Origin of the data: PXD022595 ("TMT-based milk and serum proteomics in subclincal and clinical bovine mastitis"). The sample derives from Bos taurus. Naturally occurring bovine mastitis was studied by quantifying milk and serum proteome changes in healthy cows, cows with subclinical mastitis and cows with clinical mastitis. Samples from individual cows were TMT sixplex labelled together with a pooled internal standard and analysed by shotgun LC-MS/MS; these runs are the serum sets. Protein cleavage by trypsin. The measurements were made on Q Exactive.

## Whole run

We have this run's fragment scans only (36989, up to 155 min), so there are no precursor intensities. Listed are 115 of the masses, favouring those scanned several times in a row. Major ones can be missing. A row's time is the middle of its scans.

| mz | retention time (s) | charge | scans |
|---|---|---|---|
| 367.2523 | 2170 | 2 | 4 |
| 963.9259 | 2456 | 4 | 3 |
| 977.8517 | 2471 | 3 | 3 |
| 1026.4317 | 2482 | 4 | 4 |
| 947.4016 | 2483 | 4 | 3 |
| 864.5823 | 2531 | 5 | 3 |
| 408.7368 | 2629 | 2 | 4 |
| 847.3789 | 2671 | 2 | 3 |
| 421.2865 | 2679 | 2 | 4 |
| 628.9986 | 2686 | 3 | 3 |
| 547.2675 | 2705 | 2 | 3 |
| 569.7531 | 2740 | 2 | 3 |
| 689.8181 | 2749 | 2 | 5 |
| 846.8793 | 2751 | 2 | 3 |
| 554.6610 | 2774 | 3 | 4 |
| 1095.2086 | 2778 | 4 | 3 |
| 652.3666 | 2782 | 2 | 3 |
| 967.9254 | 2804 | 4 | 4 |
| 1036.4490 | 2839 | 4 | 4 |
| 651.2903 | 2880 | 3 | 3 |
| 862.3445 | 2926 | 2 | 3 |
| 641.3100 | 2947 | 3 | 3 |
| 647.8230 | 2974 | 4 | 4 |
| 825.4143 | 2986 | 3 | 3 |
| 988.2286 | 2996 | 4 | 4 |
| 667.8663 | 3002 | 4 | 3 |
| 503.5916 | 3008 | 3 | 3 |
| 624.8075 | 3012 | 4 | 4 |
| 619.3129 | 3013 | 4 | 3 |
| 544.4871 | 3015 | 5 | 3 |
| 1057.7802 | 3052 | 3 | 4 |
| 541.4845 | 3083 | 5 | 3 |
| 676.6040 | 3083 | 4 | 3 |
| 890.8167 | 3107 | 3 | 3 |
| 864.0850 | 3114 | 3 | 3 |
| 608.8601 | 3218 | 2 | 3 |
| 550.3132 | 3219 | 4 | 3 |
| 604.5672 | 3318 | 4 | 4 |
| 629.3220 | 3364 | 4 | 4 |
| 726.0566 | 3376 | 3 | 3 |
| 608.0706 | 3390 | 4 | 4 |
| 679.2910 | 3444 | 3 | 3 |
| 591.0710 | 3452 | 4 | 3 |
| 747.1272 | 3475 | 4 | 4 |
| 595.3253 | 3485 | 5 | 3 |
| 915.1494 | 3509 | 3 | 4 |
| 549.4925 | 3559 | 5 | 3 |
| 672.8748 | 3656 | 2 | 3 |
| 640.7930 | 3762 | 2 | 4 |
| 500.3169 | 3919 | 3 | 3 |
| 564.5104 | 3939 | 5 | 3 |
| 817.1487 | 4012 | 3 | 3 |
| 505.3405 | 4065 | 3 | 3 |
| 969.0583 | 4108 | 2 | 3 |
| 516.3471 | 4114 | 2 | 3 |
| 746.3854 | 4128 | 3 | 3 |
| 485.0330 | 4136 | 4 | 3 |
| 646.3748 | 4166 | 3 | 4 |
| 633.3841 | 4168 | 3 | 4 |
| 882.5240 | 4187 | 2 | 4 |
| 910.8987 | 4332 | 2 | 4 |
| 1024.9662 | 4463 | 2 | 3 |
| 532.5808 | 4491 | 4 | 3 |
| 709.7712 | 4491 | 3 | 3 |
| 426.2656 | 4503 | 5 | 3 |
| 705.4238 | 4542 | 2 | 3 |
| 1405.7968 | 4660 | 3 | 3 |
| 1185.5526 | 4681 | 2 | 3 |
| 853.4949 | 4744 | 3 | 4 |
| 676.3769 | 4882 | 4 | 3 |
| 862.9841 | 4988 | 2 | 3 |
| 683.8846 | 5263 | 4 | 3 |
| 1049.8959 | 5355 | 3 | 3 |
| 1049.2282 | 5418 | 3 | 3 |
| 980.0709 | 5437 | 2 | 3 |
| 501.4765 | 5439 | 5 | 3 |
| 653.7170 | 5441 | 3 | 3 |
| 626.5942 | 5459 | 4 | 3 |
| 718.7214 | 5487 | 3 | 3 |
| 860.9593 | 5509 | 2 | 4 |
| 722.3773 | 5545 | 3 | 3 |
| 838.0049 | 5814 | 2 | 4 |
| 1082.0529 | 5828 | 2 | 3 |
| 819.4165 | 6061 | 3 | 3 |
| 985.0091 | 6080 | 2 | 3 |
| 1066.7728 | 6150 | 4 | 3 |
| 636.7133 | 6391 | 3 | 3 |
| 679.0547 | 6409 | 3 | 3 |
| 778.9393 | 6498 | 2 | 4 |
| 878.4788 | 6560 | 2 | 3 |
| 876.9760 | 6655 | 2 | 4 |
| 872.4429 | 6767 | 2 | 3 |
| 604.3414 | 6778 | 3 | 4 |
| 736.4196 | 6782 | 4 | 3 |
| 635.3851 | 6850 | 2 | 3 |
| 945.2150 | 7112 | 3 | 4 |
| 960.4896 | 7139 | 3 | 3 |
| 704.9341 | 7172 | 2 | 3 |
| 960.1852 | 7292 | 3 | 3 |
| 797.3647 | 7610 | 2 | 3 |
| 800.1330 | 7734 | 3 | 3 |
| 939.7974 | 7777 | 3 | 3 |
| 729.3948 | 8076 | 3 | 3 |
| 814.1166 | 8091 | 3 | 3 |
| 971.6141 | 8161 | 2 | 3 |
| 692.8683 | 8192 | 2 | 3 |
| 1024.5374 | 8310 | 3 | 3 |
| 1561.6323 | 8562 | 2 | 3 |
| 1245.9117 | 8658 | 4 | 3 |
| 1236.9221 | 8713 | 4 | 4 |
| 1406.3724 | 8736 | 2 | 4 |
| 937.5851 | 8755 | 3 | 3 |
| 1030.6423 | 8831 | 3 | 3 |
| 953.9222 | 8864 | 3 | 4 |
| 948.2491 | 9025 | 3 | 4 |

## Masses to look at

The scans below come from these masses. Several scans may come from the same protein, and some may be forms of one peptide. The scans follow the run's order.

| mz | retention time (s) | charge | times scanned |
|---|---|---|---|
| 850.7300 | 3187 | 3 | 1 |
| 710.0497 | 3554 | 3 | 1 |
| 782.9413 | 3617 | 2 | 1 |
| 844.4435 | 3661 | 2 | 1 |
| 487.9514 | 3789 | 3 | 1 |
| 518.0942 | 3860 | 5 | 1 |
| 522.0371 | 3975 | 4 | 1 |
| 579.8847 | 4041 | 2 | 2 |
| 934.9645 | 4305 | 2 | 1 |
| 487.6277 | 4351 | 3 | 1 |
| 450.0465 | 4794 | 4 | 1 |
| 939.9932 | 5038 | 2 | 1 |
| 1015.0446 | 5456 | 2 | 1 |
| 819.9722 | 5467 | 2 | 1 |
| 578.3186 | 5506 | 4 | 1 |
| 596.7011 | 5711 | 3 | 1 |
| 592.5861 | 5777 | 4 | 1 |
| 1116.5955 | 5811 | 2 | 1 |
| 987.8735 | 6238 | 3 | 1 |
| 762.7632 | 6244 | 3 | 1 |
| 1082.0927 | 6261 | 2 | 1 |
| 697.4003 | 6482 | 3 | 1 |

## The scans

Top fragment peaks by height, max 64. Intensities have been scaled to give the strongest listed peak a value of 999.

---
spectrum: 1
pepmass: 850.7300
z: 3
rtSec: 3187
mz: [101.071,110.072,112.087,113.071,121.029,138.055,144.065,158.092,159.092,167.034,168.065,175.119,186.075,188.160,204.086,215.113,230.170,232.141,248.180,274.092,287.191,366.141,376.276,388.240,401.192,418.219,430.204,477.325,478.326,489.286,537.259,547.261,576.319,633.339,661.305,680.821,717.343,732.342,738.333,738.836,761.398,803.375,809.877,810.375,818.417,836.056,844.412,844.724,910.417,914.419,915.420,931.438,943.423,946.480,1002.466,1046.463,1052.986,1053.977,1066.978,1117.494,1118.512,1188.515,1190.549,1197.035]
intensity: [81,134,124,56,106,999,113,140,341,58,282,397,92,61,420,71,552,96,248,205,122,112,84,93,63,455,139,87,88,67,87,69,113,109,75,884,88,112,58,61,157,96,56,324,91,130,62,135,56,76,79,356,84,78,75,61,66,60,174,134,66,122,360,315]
Sequence: (tmt)-GTTSGQGQEDSRADQAANEWGR (prob. 99%)
Labelled peaks: 175.119 is y1+ +R, 232.141 is y2+ +G, 418.219 is y3+ +W, 547.261 is y4+ +E, 661.305 is y5+ +N, 732.342 is y6+ +A, 803.375 is y7+ +A, 931.438 is y8+ +Q, 1046.463 is y9+ +D, 1117.494 is y10+ +A, 680.821 is y12++ +SR, 738.333 is y13++ +D, 287.191 is b1+ +(tmt)-G, 388.240 is b2+ +T, 489.286 is b3+ +T, 576.319 is b4+ +S, 633.339 is b5+ +G, 761.398 is b6+ +Q, 818.417 is b7+ +G, 946.480 is b8+ +Q, 1190.549 is b10+ +ED, 717.343 is b12++ +SR, 810.375 is b14++ +AD, 1002.466 is b18++, 1066.978 is b19++ +E, 158.092 is y1-NH3+, 215.113 is y2-NH3+, 401.192 is y3-NH3+, 914.419 is y8-NH3+, 844.724 is precursor-H2O+++, 430.204 is DSRA internal, 101.071 is Q immonium, 112.087 is R-NH3 immonium, 159.092 is W immonium, 230.170 is intact tag, 738.836 is y13++ M+1, 915.420 is y8-NH3+ M+1

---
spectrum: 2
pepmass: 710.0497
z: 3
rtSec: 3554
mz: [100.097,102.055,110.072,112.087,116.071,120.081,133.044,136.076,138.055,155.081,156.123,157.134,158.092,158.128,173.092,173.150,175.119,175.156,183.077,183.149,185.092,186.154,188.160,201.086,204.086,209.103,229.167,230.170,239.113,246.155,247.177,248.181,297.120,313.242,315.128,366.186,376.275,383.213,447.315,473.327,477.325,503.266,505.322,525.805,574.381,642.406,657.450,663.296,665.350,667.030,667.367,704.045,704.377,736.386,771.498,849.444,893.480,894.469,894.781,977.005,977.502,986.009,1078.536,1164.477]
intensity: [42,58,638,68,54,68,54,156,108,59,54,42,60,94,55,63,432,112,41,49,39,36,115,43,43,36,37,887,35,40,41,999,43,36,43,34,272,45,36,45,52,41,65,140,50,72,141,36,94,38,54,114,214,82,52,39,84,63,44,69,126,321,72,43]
Sequence: EANYK(tmt)GADK(tmt)YFHAR (prob. 75%) / none of these (prob. 25%)
Labelled peaks: 175.119 is y1+ +R, 246.155 is y2+ +A, 383.213 is y3+ +H, 525.805 is y6++ +K(tmt)YF, 667.030 is y13+++, 201.086 is b2+ +EA, 315.128 is b3+ +N, 1078.536 is b8+, 977.502 is b13++, 158.092 is y1-NH3+, 366.186 is y3-NH3+, 183.077 is b2-H2O+, 297.120 is b3-H2O+, 102.055 is a1+, 173.092 is a2+, 704.045 is precursor-H2O+++, 704.377 is precursor-NH3+++, 110.072 is H immonium, 112.087 is R-NH3 immonium, 120.081 is F immonium, 136.076 is Y immonium, 230.170 is intact tag, 667.367 is y13+++ M+1

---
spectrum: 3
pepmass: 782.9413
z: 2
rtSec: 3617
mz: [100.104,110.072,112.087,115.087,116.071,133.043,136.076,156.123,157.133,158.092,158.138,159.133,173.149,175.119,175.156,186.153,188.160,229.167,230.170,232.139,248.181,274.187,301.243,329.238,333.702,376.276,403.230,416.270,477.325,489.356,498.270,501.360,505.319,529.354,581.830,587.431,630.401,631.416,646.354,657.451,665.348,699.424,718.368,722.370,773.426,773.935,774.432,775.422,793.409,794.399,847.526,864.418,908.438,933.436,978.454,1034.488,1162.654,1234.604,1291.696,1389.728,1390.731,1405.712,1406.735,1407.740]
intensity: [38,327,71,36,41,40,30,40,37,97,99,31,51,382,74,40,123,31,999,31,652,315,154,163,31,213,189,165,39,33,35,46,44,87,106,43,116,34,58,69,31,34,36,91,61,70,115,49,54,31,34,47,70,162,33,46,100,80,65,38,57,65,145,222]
Sequence: (tmt)-K(tmt)MELSDEVR (prob. 98%)
Labelled peaks: 175.119 is y1+ +R, 274.187 is y2+ +V, 403.230 is y3+ +E, 718.368 is y6+ +LSD, 978.454 is y8+ +ME, 587.431 is b1+ +(tmt)-K(tmt), 1162.654 is b6+, 581.830 is b6++, 1291.696 is b7+ +E, 646.354 is b7++, 158.092 is y1-NH3+, 773.935 is precursor-H2O++, 774.432 is precursor-NH3++, 112.087 is R-NH3 immonium, 230.170 is intact tag

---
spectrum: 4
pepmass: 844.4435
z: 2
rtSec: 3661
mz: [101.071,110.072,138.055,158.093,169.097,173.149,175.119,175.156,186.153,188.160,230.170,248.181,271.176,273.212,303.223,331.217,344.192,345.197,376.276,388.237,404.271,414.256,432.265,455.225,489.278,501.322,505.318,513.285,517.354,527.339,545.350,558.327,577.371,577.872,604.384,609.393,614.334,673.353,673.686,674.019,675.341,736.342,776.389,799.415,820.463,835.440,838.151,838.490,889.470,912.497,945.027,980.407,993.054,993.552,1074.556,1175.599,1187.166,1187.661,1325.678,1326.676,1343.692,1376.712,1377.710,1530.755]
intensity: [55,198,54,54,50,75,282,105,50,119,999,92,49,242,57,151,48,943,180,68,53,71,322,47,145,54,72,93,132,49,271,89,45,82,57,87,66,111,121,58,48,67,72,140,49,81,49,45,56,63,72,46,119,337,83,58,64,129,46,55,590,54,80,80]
Sequence: (tmt)-DPATGQLTGESNLR (prob. 99%)
Labelled peaks: 175.119 is y1+ +R, 489.278 is y4+ +SNL, 675.341 is y6+ +GE, 776.389 is y7+ +T, 889.470 is y8+ +L, 1074.556 is y10+ +GQ, 1175.599 is y11+ +T, 1343.692 is y13+ +PA, 345.197 is b1+ +(tmt)-D, 513.285 is b3+ +PA, 614.334 is b4+ +T, 799.415 is b6+ +GQ, 912.497 is b7+ +L, 158.093 is y1-NH3+, 271.176 is y2-NH3+, 1325.678 is y13-H2O+, 414.256 is a2+, 835.440 is precursor-H2O++, 455.225 is PATGQ internal, 101.071 is Q immonium, 230.170 is intact tag, 1326.676 is y13-H2O+ M+1

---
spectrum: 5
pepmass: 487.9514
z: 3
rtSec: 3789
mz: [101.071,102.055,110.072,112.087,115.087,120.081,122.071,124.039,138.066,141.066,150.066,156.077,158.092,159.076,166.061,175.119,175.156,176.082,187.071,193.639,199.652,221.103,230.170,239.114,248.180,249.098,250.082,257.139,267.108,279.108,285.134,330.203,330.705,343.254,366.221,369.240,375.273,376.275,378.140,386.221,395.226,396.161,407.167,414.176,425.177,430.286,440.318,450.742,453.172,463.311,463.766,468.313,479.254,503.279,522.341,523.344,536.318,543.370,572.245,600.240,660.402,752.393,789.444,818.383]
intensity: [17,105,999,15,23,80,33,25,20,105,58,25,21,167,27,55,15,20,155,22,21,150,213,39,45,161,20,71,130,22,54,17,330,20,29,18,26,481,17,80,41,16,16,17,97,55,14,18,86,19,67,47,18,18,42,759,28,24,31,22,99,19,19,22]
Sequence: (tmt)-RVPQTDLTFR (prob. 90%)
Labelled peaks: 175.119 is y1+ +R, 536.318 is y4+ +LTF, 752.393 is y6+ +TD, 193.639 is b1++ +(tmt)-R, 463.766 is b6++, 158.092 is y1-NH3+, 468.313 is b2-NH3+, 101.071 is Q immonium, 112.087 is R-NH3 immonium, 120.081 is F immonium, 230.170 is intact tag

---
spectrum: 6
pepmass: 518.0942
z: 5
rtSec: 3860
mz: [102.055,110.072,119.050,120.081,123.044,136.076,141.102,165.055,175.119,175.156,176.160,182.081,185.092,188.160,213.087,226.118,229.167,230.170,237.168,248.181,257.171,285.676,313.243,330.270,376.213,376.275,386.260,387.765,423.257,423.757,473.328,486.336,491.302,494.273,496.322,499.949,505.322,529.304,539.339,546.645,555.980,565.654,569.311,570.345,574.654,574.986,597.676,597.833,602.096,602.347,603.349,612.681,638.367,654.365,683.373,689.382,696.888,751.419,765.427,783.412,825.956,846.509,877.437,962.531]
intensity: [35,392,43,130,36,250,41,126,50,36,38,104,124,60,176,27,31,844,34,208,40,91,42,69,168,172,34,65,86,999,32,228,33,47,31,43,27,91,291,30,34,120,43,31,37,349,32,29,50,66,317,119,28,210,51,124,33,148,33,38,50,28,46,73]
Sequence: (tmt)-SGK(tmt)DPNHFRPAGLPDK(tmt)Y (prob. 99%)
Labelled peaks: 182.081 is y1+ +Y, 539.339 is y2+ +K(tmt), 654.365 is y3+ +D, 751.419 is y4+ +P, 376.213 is y4++, 696.888 is y10++, 765.427 is y11++ +H, 846.509 is b4+, 423.757 is b4++, 529.304 is b6++ +PN, 597.833 is b7++ +H, 499.949 is b9+++ +FR, 555.980 is b11+++ +PA, 574.986 is b12+++ +G, 612.681 is b13+++ +L, 683.373 is b15+++ +PD, 185.092 is DP-CO internal, 213.087 is DP internal, 226.118 is PAG internal, 570.345 is K(tmt)DP internal, 110.072 is H immonium, 120.081 is F immonium, 136.076 is Y immonium, 230.170 is intact tag

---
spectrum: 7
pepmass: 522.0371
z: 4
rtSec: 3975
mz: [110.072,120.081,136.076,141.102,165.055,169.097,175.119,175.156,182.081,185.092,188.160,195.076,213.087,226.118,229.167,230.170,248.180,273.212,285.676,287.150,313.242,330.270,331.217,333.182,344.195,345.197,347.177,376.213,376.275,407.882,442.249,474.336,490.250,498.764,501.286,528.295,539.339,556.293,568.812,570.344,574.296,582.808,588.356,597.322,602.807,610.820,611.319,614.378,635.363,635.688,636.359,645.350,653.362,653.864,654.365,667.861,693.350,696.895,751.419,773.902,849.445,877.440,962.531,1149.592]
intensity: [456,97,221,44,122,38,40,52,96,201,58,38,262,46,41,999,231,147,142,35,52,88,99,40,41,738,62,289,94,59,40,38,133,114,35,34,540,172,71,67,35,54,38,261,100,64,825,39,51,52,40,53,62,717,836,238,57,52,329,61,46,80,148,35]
Compared with scan 6, this peptide measures about 501.32 Da lighter. Shared peaks include scan 6's y1+, y2+, y3+, y4+, y4++ and y10++. Shifted by that mass, divided by the ion's charge: that scan's b4+ to 345.197 (b1+ here), b7++ to 347.177 (b4++ here), b12+++ to 407.882 (b9+++ here).
Sequence: (tmt)-DPNHFRPAGLPDK(tmt)Y (prob. 99%)
Labelled peaks: 182.081 is y1+ +Y, 539.339 is y2+ +K(tmt), 654.365 is y3+ +D, 751.419 is y4+ +P, 376.213 is y4++, 696.895 is y10++, 345.197 is b1+ +(tmt)-D, 442.249 is b2+ +P, 556.293 is b3+ +N, 693.350 is b4+ +H, 347.177 is b4++, 498.764 is b6++ +FR, 582.808 is b8++ +PA, 611.319 is b9++ +G, 407.882 is b9+++, 667.861 is b10++ +L, 773.902 is b12++ +PD, 636.359 is y3-H2O+, 490.250 is b6-NH3++, 574.296 is b8-NH3++, 602.807 is b9-NH3++, 528.295 is a3+, 141.102 is PA-CO internal, 169.097 is PA internal, 185.092 is PD-CO internal, 213.087 is PD internal, 226.118 is PAG internal, 570.344 is PDK(tmt) internal, 110.072 is H immonium, 120.081 is F immonium, 136.076 is Y immonium, 230.170 is intact tag

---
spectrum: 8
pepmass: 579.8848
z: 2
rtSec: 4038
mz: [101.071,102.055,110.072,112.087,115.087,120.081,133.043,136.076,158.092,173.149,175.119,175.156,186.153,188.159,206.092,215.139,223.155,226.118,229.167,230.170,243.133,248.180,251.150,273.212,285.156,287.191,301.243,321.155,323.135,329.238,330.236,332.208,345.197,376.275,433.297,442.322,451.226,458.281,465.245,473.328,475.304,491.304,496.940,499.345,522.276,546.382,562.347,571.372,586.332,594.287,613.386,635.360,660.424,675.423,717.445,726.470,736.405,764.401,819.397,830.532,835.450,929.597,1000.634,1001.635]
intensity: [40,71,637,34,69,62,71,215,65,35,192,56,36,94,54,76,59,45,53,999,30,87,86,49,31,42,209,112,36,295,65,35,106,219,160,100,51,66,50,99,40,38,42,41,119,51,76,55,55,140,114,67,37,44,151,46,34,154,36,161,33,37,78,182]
Sequence: (tmt)-VIGNIGK(tmt) (prob. 99%)
Labelled peaks: 376.275 is y1+ +K(tmt), 433.297 is y2+ +G, 546.382 is y3+ +I, 660.424 is y4+ +N, 717.445 is y5+ +G, 830.532 is y6+ +I, 329.238 is b1+ +(tmt)-V, 442.322 is b2+ +I, 499.345 is b3+ +G, 613.386 is b4+ +N, 726.470 is b5+ +I, 301.243 is a1+, 571.372 is precursor-NH3++, 285.156 is IGN internal, 230.170 is intact tag

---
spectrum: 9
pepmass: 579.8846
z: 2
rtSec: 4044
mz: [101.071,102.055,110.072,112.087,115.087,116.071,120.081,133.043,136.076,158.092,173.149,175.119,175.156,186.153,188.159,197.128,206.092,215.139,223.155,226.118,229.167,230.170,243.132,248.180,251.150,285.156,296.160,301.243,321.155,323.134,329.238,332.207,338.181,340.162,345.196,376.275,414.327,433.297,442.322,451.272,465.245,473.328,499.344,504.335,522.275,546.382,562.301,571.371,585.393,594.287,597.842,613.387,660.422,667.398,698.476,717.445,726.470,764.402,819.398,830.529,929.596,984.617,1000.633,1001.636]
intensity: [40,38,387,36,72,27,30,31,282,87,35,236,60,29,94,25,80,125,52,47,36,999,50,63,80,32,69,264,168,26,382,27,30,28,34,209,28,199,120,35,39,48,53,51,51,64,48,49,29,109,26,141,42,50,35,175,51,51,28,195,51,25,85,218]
The same precursor as scan 8 and at about the same time. Shared peaks include that scan's b4+, b5+, y1+, y2+, y3+, y4+, y5+ and y6+.
Sequence: (tmt)-VIGNIGK(tmt) (prob. 99%)
Labelled peaks: 376.275 is y1+ +K(tmt), 433.297 is y2+ +G, 546.382 is y3+ +I, 660.422 is y4+ +N, 717.445 is y5+ +G, 830.529 is y6+ +I, 329.238 is b1+ +(tmt)-V, 442.322 is b2+ +I, 499.344 is b3+ +G, 613.387 is b4+ +N, 726.470 is b5+ +I, 301.243 is a1+, 414.327 is a2+, 585.393 is a4+, 698.476 is a5+, 571.371 is precursor-NH3++, 285.156 is IGN internal, 230.170 is intact tag

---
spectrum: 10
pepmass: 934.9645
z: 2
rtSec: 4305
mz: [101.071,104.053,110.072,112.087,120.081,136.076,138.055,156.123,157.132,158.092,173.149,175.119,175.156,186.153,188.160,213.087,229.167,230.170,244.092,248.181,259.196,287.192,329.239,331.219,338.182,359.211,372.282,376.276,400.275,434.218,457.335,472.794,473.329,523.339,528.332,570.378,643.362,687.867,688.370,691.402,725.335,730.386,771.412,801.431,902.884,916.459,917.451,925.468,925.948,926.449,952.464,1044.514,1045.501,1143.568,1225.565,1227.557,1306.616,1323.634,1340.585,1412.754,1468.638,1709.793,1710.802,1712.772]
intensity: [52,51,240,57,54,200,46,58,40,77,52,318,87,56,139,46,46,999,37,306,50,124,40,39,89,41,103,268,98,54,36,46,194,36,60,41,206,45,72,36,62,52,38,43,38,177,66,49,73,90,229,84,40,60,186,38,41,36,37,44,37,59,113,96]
Sequence: (tmt)-GLQDSADQVYQGAMR via the M+1 peak (prob. 99%)
Labelled peaks: 175.119 is y1+ +R, 434.218 is y4+ +GAM, 725.335 is y6+ +YQ, 952.464 is y8+ +QV, 1225.565 is y11+ +SAD, 1340.585 is y12+ +D, 1468.638 is y13+ +Q, 287.192 is b1+ +(tmt)-G, 400.275 is b2+ +L, 528.332 is b3+ +Q, 643.362 is b4+ +D, 730.386 is b5+ +S, 801.431 is b6+ +A, 916.459 is b7+ +D, 1044.514 is b8+ +Q, 1143.568 is b9+ +V, 158.092 is y1-NH3+, 259.196 is a1+, 372.282 is a2+, 925.468 is precursor-H2O++, 925.948 is precursor-NH3++, 101.071 is Q immonium, 104.053 is M immonium, 112.087 is R-NH3 immonium, 136.076 is Y immonium, 230.170 is intact tag, 926.449 is precursor-NH3++ M+1

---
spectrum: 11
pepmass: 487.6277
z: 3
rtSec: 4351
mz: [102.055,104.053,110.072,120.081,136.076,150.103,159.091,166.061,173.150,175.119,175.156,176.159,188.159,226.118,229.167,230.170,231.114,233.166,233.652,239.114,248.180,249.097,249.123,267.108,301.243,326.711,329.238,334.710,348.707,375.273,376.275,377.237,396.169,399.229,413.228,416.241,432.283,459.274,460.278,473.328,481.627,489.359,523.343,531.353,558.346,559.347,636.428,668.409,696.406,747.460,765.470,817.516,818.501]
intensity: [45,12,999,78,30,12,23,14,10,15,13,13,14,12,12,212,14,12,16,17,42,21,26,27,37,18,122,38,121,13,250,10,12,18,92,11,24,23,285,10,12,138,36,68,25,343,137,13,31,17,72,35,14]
Sequence: (tmt)-VMVHEFIK(tmt) (prob. 99%)
Labelled peaks: 376.275 is y1+ +K(tmt), 489.359 is y2+ +I, 636.428 is y3+ +F, 765.470 is y4+ +E, 329.238 is b1+ +(tmt)-V, 460.278 is b2+ +M, 559.347 is b3+ +V, 696.406 is b4+ +H, 348.707 is b4++, 413.228 is b5++ +E, 747.460 is y4-H2O+, 301.243 is a1+, 432.283 is a2+, 531.353 is a3+, 668.409 is a4+, 481.627 is precursor-H2O+++, 231.114 is MV internal, 239.114 is HE-CO internal, 249.097 is HE-H2O internal, 267.108 is HE internal, 102.055 is E immonium, 104.053 is M immonium, 110.072 is H immonium, 120.081 is F immonium, 230.170 is intact tag

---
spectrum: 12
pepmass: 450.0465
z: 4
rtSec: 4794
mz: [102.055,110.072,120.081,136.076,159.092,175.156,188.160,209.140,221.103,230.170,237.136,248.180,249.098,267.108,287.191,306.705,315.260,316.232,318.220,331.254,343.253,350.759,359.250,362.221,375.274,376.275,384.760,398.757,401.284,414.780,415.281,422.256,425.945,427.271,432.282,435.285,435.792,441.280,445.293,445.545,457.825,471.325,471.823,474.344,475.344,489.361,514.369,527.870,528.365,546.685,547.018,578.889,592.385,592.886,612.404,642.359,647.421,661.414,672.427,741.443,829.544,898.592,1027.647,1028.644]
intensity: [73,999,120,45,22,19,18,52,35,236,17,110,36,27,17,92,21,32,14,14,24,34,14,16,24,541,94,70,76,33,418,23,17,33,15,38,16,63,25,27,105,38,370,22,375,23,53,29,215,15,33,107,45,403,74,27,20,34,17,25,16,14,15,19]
Sequence: (tmt)-IK(tmt)EIIEHVK(tmt) via the M+1 peak (prob. 99%)
Labelled peaks: 376.275 is y1+ +K(tmt), 475.344 is y2+ +V, 612.404 is y3+ +H, 306.705 is y3++, 741.443 is y4+ +E, 343.253 is b1+ +(tmt)-I, 350.759 is b2++ +K(tmt), 415.281 is b3++ +E, 471.823 is b4++ +I, 528.365 is b5++ +I, 592.886 is b6++ +E, 661.414 is b7++ +H, 441.280 is b7+++, 359.250 is y1-NH3+, 362.221 is y4-H2O++, 315.260 is a1+, 445.293 is precursor-H2O++++, 209.140 is HV-CO internal, 237.136 is HV internal, 249.098 is EH-H2O internal, 267.108 is EH internal, 102.055 is E immonium, 110.072 is H immonium, 230.170 is intact tag, 445.545 is precursor-H2O++++ M+1

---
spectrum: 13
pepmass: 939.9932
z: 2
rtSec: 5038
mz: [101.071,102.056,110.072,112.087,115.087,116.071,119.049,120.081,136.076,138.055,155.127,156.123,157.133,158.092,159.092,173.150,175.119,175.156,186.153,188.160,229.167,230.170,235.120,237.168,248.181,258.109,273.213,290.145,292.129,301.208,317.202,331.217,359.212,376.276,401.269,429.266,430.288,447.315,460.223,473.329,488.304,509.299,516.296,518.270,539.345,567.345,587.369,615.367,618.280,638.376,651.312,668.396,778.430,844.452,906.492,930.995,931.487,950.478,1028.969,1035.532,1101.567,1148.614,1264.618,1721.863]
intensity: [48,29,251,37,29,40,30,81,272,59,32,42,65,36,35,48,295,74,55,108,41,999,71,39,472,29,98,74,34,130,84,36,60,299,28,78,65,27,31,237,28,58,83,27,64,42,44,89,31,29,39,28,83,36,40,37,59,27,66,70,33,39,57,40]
Sequence: (tmt)-AQSVYQELLAQEDR (prob. 99%)
Labelled peaks: 175.119 is y1+ +R, 290.145 is y2+ +D, 618.280 is y5+ +AQE, 844.452 is y7+ +LL, 1264.618 is y10+ +YQE, 301.208 is b1+ +(tmt)-A, 429.266 is b2+ +Q, 516.296 is b3+ +S, 615.367 is b4+ +V, 778.430 is b5+ +Y, 906.492 is b6+ +Q, 1035.532 is b7+ +E, 1148.614 is b8+ +L, 158.092 is y1-NH3+, 273.213 is a1+, 401.269 is a2+, 488.304 is a3+, 587.369 is a4+, 930.995 is precursor-H2O++, 931.487 is precursor-NH3++, 101.071 is Q immonium, 102.056 is E immonium, 112.087 is R-NH3 immonium, 136.076 is Y immonium, 230.170 is intact tag

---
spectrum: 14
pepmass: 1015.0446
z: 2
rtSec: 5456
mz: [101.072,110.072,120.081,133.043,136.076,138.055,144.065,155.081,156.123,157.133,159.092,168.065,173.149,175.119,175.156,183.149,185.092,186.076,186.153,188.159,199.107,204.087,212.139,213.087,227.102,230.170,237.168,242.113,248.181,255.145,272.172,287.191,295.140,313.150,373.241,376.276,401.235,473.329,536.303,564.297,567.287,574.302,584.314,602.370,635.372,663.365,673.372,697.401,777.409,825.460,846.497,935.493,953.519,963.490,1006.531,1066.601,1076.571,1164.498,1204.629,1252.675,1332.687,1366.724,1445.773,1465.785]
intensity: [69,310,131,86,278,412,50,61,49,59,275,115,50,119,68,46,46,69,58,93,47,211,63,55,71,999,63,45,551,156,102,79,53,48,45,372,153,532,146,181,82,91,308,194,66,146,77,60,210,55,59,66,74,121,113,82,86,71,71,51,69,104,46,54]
Sequence: (tmt)-GNYVNWLQQIPGSAPR (prob. 75%) / none of these (prob. 25%)
Labelled peaks: 175.119 is y1+ +R, 272.172 is y2+ +P, 584.314 is y6+, 697.401 is y7+ +I, 825.460 is y8+ +Q, 953.519 is y9+ +Q, 1066.601 is y10+ +L, 1252.675 is y11+ +W, 1366.724 is y12+ +N, 1465.785 is y13+ +V, 287.191 is b1+ +(tmt)-G, 401.235 is b2+ +N, 564.297 is b3+ +Y, 663.365 is b4+ +V, 777.409 is b5+ +N, 963.490 is b6+ +W, 1076.571 is b7+ +L, 1204.629 is b8+ +Q, 1332.687 is b9+ +Q, 1445.773 is b10+ +I, 255.145 is y2-NH3+, 567.287 is y6-NH3+, 373.241 is a2+, 536.303 is a3+, 635.372 is a4+, 935.493 is a6+, 1006.531 is precursor-NH3++, 242.113 is PGS internal, 313.150 is PGSA internal, 101.072 is Q immonium, 136.076 is Y immonium, 159.092 is W immonium, 230.170 is intact tag

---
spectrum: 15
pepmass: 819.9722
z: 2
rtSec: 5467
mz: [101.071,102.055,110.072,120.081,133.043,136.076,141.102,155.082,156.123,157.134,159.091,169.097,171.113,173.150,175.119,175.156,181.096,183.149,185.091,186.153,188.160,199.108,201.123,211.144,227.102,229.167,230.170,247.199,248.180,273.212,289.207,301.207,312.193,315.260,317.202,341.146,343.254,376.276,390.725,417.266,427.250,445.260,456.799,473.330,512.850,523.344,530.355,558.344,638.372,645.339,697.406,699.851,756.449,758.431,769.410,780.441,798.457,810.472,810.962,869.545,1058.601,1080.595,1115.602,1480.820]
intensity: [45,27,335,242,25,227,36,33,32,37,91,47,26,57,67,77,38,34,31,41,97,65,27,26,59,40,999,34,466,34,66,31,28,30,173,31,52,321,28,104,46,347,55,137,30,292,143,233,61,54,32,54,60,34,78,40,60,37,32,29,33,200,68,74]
Sequence: (tmt)-SQLPTIMDFK(tmt) via the M+1 peak (prob. 99%)
Labelled peaks: 376.276 is y1+ +K(tmt), 523.344 is y2+ +F, 638.372 is y3+ +D, 769.410 is y4+ +M, 1080.595 is y7+ +PTI, 317.202 is b1+ +(tmt)-S, 445.260 is b2+ +Q, 558.344 is b3+ +L, 756.449 is b5+ +PT, 1115.602 is b8+ +IMD, 427.250 is b2-H2O+, 289.207 is a1+, 417.266 is a2+, 530.355 is a3+, 810.472 is precursor-H2O++, 810.962 is precursor-NH3++, 312.193 is LPT internal, 101.071 is Q immonium, 120.081 is F immonium, 230.170 is intact tag

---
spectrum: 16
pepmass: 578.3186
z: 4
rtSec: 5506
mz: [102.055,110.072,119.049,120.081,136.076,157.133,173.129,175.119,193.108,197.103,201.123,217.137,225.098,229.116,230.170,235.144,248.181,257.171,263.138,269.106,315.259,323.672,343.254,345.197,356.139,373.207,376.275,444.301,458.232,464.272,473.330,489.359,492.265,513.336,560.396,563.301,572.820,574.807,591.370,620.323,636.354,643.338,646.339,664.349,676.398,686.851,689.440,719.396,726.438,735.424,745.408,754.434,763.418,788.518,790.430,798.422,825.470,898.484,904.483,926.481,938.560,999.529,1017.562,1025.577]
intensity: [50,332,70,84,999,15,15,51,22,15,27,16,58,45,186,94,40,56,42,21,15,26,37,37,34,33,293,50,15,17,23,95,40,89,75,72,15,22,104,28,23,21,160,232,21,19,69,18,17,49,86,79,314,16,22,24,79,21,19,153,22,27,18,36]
Sequence: (tmt)-LTFYALSHMINNYHK(tmt) (prob. 99%)
Labelled peaks: 376.275 is y1+ +K(tmt), 513.336 is y2+ +H, 257.171 is y2++, 676.398 is y3+ +Y, 904.483 is y5+ +NN, 1017.562 is y6+ +I, 574.807 is y7++ +M, 643.338 is y8++ +H, 686.851 is y9++ +S, 343.254 is b1+ +(tmt)-L, 444.301 is b2+ +T, 591.370 is b3+ +F, 754.434 is b4+ +Y, 825.470 is b5+ +A, 938.560 is b6+ +L, 1025.577 is b7+ +S, 572.820 is b8-H2O++, 315.259 is a1+, 726.438 is a4+, 173.129 is LS-CO internal, 197.103 is SH-CO internal, 201.123 is LS internal, 225.098 is SH internal, 269.106 is HM internal, 356.139 is SHM internal, 110.072 is H immonium, 120.081 is F immonium, 136.076 is Y immonium, 230.170 is intact tag

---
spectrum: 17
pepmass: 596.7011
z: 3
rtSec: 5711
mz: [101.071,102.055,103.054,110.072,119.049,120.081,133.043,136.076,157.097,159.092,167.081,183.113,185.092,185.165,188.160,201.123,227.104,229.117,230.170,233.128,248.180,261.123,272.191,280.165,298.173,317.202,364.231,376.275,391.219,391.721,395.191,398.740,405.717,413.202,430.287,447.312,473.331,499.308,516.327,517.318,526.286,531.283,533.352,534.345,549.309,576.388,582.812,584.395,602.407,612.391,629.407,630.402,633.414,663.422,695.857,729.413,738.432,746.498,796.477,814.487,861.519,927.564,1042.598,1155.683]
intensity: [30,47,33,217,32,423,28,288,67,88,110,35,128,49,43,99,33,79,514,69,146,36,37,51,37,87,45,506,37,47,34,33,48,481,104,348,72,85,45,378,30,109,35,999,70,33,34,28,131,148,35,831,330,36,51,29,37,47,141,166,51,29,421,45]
Sequence: (tmt)-SISLPSLDLVSAK(tmt) (prob. 99%)
Labelled peaks: 376.275 is y1+ +K(tmt), 447.312 is y2+ +A, 534.345 is y3+ +S, 633.414 is y4+ +V, 746.498 is y5+ +L, 861.519 is y6+ +D, 317.202 is b1+ +(tmt)-S, 430.287 is b2+ +I, 517.318 is b3+ +S, 630.402 is b4+ +L, 814.487 is b6+ +PS, 927.564 is b7+ +L, 1042.598 is b8+ +D, 1155.683 is b9+ +L, 499.308 is b3-H2O+, 612.391 is b4-H2O+, 796.477 is b6-H2O+, 602.407 is a4+, 157.097 is PS-CO internal, 167.081 is PS-H2O internal, 183.113 is IS-H2O internal, 185.092 is PS internal, 201.123 is IS internal, 229.117 is LD internal, 413.202 is PSLD internal, 526.286 is PSLDL internal, 230.170 is intact tag

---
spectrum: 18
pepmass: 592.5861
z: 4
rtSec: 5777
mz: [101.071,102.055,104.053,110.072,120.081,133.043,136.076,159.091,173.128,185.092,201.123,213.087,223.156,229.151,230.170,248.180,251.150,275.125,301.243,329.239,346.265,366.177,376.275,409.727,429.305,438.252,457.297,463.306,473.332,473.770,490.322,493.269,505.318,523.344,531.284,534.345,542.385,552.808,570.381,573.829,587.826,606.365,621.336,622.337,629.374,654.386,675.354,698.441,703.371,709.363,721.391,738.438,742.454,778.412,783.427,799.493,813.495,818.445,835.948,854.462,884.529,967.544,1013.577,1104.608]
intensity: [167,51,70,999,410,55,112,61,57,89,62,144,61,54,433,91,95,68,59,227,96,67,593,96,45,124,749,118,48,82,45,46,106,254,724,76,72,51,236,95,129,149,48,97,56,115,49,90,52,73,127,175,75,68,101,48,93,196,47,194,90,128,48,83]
Sequence: (tmt)-VQIQTVDIHHLAEMFK(tmt) (prob. 99%)
Labelled peaks: 376.275 is y1+ +K(tmt), 523.344 is y2+ +F, 654.386 is y3+ +M, 783.427 is y4+ +E, 854.462 is y5+ +A, 967.544 is y6+ +L, 1104.608 is y7+ +H, 552.808 is y7++, 621.336 is y8++ +H, 329.239 is b1+ +(tmt)-V, 457.297 is b2+ +Q, 570.381 is b3+ +I, 698.441 is b4+ +Q, 799.493 is b5+ +T, 1013.577 is b7+ +VD, 301.243 is a1+, 429.305 is a2+, 542.385 is a3+, 173.128 is TV-CO internal, 201.123 is TV internal, 223.156 is IH-CO internal, 251.150 is IH internal, 275.125 is HH internal, 366.177 is DIH internal, 101.071 is Q immonium, 102.055 is E immonium, 104.053 is M immonium, 110.072 is H immonium, 120.081 is F immonium, 230.170 is intact tag

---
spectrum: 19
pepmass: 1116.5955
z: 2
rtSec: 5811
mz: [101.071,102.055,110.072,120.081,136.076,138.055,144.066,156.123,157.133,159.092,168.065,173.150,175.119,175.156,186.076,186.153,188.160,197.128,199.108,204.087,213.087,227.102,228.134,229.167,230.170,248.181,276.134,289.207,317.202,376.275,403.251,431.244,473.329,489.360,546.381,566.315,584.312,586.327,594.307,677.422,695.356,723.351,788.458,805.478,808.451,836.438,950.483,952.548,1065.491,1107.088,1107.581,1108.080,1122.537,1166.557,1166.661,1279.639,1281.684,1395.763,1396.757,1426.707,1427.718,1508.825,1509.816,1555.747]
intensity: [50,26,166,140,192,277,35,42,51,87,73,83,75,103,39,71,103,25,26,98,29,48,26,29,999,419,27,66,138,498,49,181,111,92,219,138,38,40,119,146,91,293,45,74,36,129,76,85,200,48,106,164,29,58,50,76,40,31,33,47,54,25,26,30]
Sequence: none found

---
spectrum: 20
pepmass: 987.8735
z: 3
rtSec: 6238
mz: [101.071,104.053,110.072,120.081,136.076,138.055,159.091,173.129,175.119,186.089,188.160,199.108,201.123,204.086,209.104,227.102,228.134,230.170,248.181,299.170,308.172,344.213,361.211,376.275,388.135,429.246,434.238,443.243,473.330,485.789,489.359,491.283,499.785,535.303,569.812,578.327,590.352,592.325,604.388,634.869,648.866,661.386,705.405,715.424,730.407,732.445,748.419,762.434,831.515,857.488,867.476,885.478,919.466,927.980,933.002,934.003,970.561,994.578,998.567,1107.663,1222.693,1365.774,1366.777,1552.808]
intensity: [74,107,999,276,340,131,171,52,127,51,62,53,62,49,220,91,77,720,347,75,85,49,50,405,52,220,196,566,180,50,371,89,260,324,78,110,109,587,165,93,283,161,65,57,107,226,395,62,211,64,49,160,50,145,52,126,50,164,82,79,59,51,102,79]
Sequence: (tmt)-NFVASHIANILNSEDLYVQDLK(tmt) (prob. 99%)
Labelled peaks: 376.275 is y1+ +K(tmt), 489.359 is y2+ +L, 604.388 is y3+ +D, 732.445 is y4+ +Q, 831.515 is y5+ +V, 994.578 is y6+ +Y, 1107.663 is y7+ +L, 1222.693 is y8+ +D, 1552.808 is y11+ +NSE, 344.213 is b1+ +(tmt)-N, 491.283 is b2+ +F, 590.352 is b3+ +V, 661.386 is b4+ +A, 748.419 is b5+ +S, 885.478 is b6+ +H, 443.243 is b6++, 998.567 is b7+ +I, 499.785 is b7++, 535.303 is b8++ +A, 592.325 is b9++ +N, 648.866 is b10++ +I, 705.405 is b11++ +L, 762.434 is b12++ +N, 927.980 is b15++ +SED, 715.424 is y4-NH3+, 730.407 is b5-H2O+, 434.238 is b6-H2O++, 919.466 is b15-NH3++, 857.488 is a6+, 970.561 is a7+, 186.089 is AN internal, 228.134 is NI internal, 299.170 is IAN internal, 101.071 is Q immonium, 110.072 is H immonium, 120.081 is F immonium, 136.076 is Y immonium, 230.170 is intact tag

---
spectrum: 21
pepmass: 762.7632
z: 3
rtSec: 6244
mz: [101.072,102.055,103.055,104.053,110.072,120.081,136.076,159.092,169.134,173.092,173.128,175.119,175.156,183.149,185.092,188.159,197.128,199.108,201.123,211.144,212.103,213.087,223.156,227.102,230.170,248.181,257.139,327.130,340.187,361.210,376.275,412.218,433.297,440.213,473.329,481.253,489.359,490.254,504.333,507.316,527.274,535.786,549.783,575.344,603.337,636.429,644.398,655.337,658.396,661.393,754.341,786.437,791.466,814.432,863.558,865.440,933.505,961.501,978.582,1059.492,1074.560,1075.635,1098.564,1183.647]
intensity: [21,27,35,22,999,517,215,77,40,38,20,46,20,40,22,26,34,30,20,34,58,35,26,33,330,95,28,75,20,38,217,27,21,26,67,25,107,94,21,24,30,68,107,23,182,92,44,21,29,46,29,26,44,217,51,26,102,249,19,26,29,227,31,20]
Sequence: (tmt)-MELPNFHIPDNLFLK(tmt) (prob. 99%)
Labelled peaks: 376.275 is y1+ +K(tmt), 489.359 is y2+ +L, 636.429 is y3+ +F, 863.558 is y5+ +NL, 978.582 is y6+ +D, 1075.635 is y7+ +P, 361.210 is b1+ +(tmt)-M, 490.254 is b2+ +E, 603.337 is b3+ +L, 814.432 is b5+ +PN, 961.501 is b6+ +F, 1098.564 is b7+ +H, 549.783 is b7++, 575.344 is a3+, 786.437 is a5+, 933.505 is a6+, 183.149 is LP-CO internal, 185.092 is PD-CO internal, 211.144 is LP internal, 212.103 is PN internal, 213.087 is PD internal, 327.130 is PDN internal, 340.187 is ELP internal, 440.213 is IPDN internal, 102.055 is E immonium, 104.053 is M immonium, 110.072 is H immonium, 120.081 is F immonium, 230.170 is intact tag

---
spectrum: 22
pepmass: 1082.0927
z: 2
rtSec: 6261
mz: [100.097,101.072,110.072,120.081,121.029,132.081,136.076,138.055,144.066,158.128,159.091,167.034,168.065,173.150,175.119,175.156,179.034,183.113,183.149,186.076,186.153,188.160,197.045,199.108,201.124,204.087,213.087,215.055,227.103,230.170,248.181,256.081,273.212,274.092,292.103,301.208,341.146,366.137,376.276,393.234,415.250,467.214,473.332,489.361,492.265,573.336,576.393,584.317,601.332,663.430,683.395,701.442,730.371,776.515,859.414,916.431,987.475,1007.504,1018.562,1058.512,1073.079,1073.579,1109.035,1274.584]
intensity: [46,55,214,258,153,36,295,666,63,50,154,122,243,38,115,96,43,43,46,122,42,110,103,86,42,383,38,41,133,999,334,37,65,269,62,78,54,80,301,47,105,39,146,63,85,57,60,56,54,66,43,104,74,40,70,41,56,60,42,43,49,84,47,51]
Sequence: (tmt)-ANWEEGAASELLSSLK(tmt) (prob. 99%)
Labelled peaks: 376.276 is y1+ +K(tmt), 489.361 is y2+ +L, 576.393 is y3+ +S, 663.430 is y4+ +S, 776.515 is y5+ +L, 301.208 is b1+ +(tmt)-A, 415.250 is b2+ +N, 601.332 is b3+ +W, 730.371 is b4+ +E, 859.414 is b5+ +E, 916.431 is b6+ +G, 987.475 is b7+ +A, 1058.512 is b8+ +A, 1274.584 is b10+ +SE, 273.212 is a1+, 573.336 is a3+, 1073.079 is precursor-H2O++, 1073.579 is precursor-NH3++, 159.091 is W immonium, 230.170 is intact tag

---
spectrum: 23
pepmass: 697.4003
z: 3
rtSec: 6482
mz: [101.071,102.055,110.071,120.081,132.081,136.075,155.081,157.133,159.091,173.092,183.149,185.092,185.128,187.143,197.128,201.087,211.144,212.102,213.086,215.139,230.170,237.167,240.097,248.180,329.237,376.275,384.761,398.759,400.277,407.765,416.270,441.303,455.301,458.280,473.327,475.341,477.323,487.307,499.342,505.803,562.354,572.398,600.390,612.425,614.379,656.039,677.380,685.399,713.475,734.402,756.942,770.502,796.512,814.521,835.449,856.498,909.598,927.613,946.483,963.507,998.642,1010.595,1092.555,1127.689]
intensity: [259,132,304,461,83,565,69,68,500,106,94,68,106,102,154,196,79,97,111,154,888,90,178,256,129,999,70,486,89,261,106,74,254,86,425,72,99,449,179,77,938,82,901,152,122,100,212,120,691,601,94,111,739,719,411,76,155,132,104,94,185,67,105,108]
Sequence: (tmt)-VSALLTLAEQTGDWK(tmt) (prob. 99%)
Labelled peaks: 376.275 is y1+ +K(tmt), 562.354 is y2+ +W, 677.380 is y3+ +D, 734.402 is y4+ +G, 835.449 is y5+ +T, 963.507 is y6+ +Q, 1092.555 is y7+ +E, 329.237 is b1+ +(tmt)-V, 416.270 is b2+ +S, 487.307 is b3+ +A, 600.390 is b4+ +L, 713.475 is b5+ +L, 814.521 is b6+ +T, 927.613 is b7+ +L, 998.642 is b8+ +A, 1127.689 is b9+ +E, 946.483 is y6-NH3+, 796.512 is b6-H2O+, 909.598 is b7-H2O+, 572.398 is a4+, 157.133 is AL-CO internal, 173.092 is AE-CO internal, 185.128 is AL internal, 187.143 is LT-CO internal, 197.128 is LT-H2O internal, 201.087 is AE internal, 215.139 is LT internal, 441.303 is LLTL internal, 101.071 is Q immonium, 102.055 is E immonium, 159.091 is W immonium, 230.170 is intact tag

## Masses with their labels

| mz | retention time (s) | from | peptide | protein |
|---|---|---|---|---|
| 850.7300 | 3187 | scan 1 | (tmt)-GTTSGQGQEDSRADQAANEWGR | SAA1 |
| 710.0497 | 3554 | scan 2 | EANYK(tmt)GADK(tmt)YFHAR (uncertain) | SAA1, if the peptide is right |
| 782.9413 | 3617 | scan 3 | (tmt)-K(tmt)MELSDEVR | APOB |
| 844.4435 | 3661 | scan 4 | (tmt)-DPATGQLTGESNLR | APOB |
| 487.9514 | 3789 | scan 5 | (tmt)-RVPQTDLTFR | APOB |
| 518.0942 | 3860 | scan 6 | (tmt)-SGK(tmt)DPNHFRPAGLPDK(tmt)Y | SAA1 (or a close relative) |
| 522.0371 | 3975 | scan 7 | (tmt)-DPNHFRPAGLPDK(tmt)Y | SAA1 (or a close relative) |
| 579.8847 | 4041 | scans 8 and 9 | (tmt)-VIGNIGK(tmt) | APOB |
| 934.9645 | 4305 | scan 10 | (tmt)-GLQDSADQVYQGAMR via the M+1 peak | APOB |
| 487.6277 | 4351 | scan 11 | (tmt)-VMVHEFIK(tmt) | APOB |
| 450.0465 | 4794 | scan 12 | (tmt)-IK(tmt)EIIEHVK(tmt) via the M+1 peak | APOB |
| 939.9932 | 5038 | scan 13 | (tmt)-AQSVYQELLAQEDR | APOB |
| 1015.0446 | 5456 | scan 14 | (tmt)-GNYVNWLQQIPGSAPR (uncertain) | - |
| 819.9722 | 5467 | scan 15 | (tmt)-SQLPTIMDFK(tmt) via the M+1 peak | APOB |
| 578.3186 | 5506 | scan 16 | (tmt)-LTFYALSHMINNYHK(tmt) | APOB |
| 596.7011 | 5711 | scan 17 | (tmt)-SISLPSLDLVSAK(tmt) | APOB |
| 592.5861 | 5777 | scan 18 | (tmt)-VQIQTVDIHHLAEMFK(tmt) | APOB |
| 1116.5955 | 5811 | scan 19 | unlabelled | - |
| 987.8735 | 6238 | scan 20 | (tmt)-NFVASHIANILNSEDLYVQDLK(tmt) | APOB |
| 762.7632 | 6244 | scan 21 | (tmt)-MELPNFHIPDNLFLK(tmt) | APOB |
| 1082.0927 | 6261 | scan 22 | (tmt)-ANWEEGAASELLSSLK(tmt) | APOB |
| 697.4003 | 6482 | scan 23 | (tmt)-VSALLTLAEQTGDWK(tmt) | APOB |

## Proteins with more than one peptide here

- Scans 1, 6 and 7: 3 peptides of Serum amyloid A protein (SAA1, P35541). These scans cover residues 92-130 of its 130 residues. 2 of the peptides could also come from a close relative. Scan 2 may belong here too.
- Scans 3, 4, 5, 8, 9, 10, 11, 12, 13, 15, 16, 17, 18, 20, 21, 22 and 23: 16 peptides of Apolipoprotein B (APOB, E1BNR0). These scans cover residues 437-451, 488-494, 530-538, 588-609, 619-628, 639-651, 1212-1221, 1263-1277, 1505-1518, 1965-1979, 2262-2277, 2301-2309, 2330-2337, 4049-4064, 4100-4114 and 4141-4154 of its 4567 residues.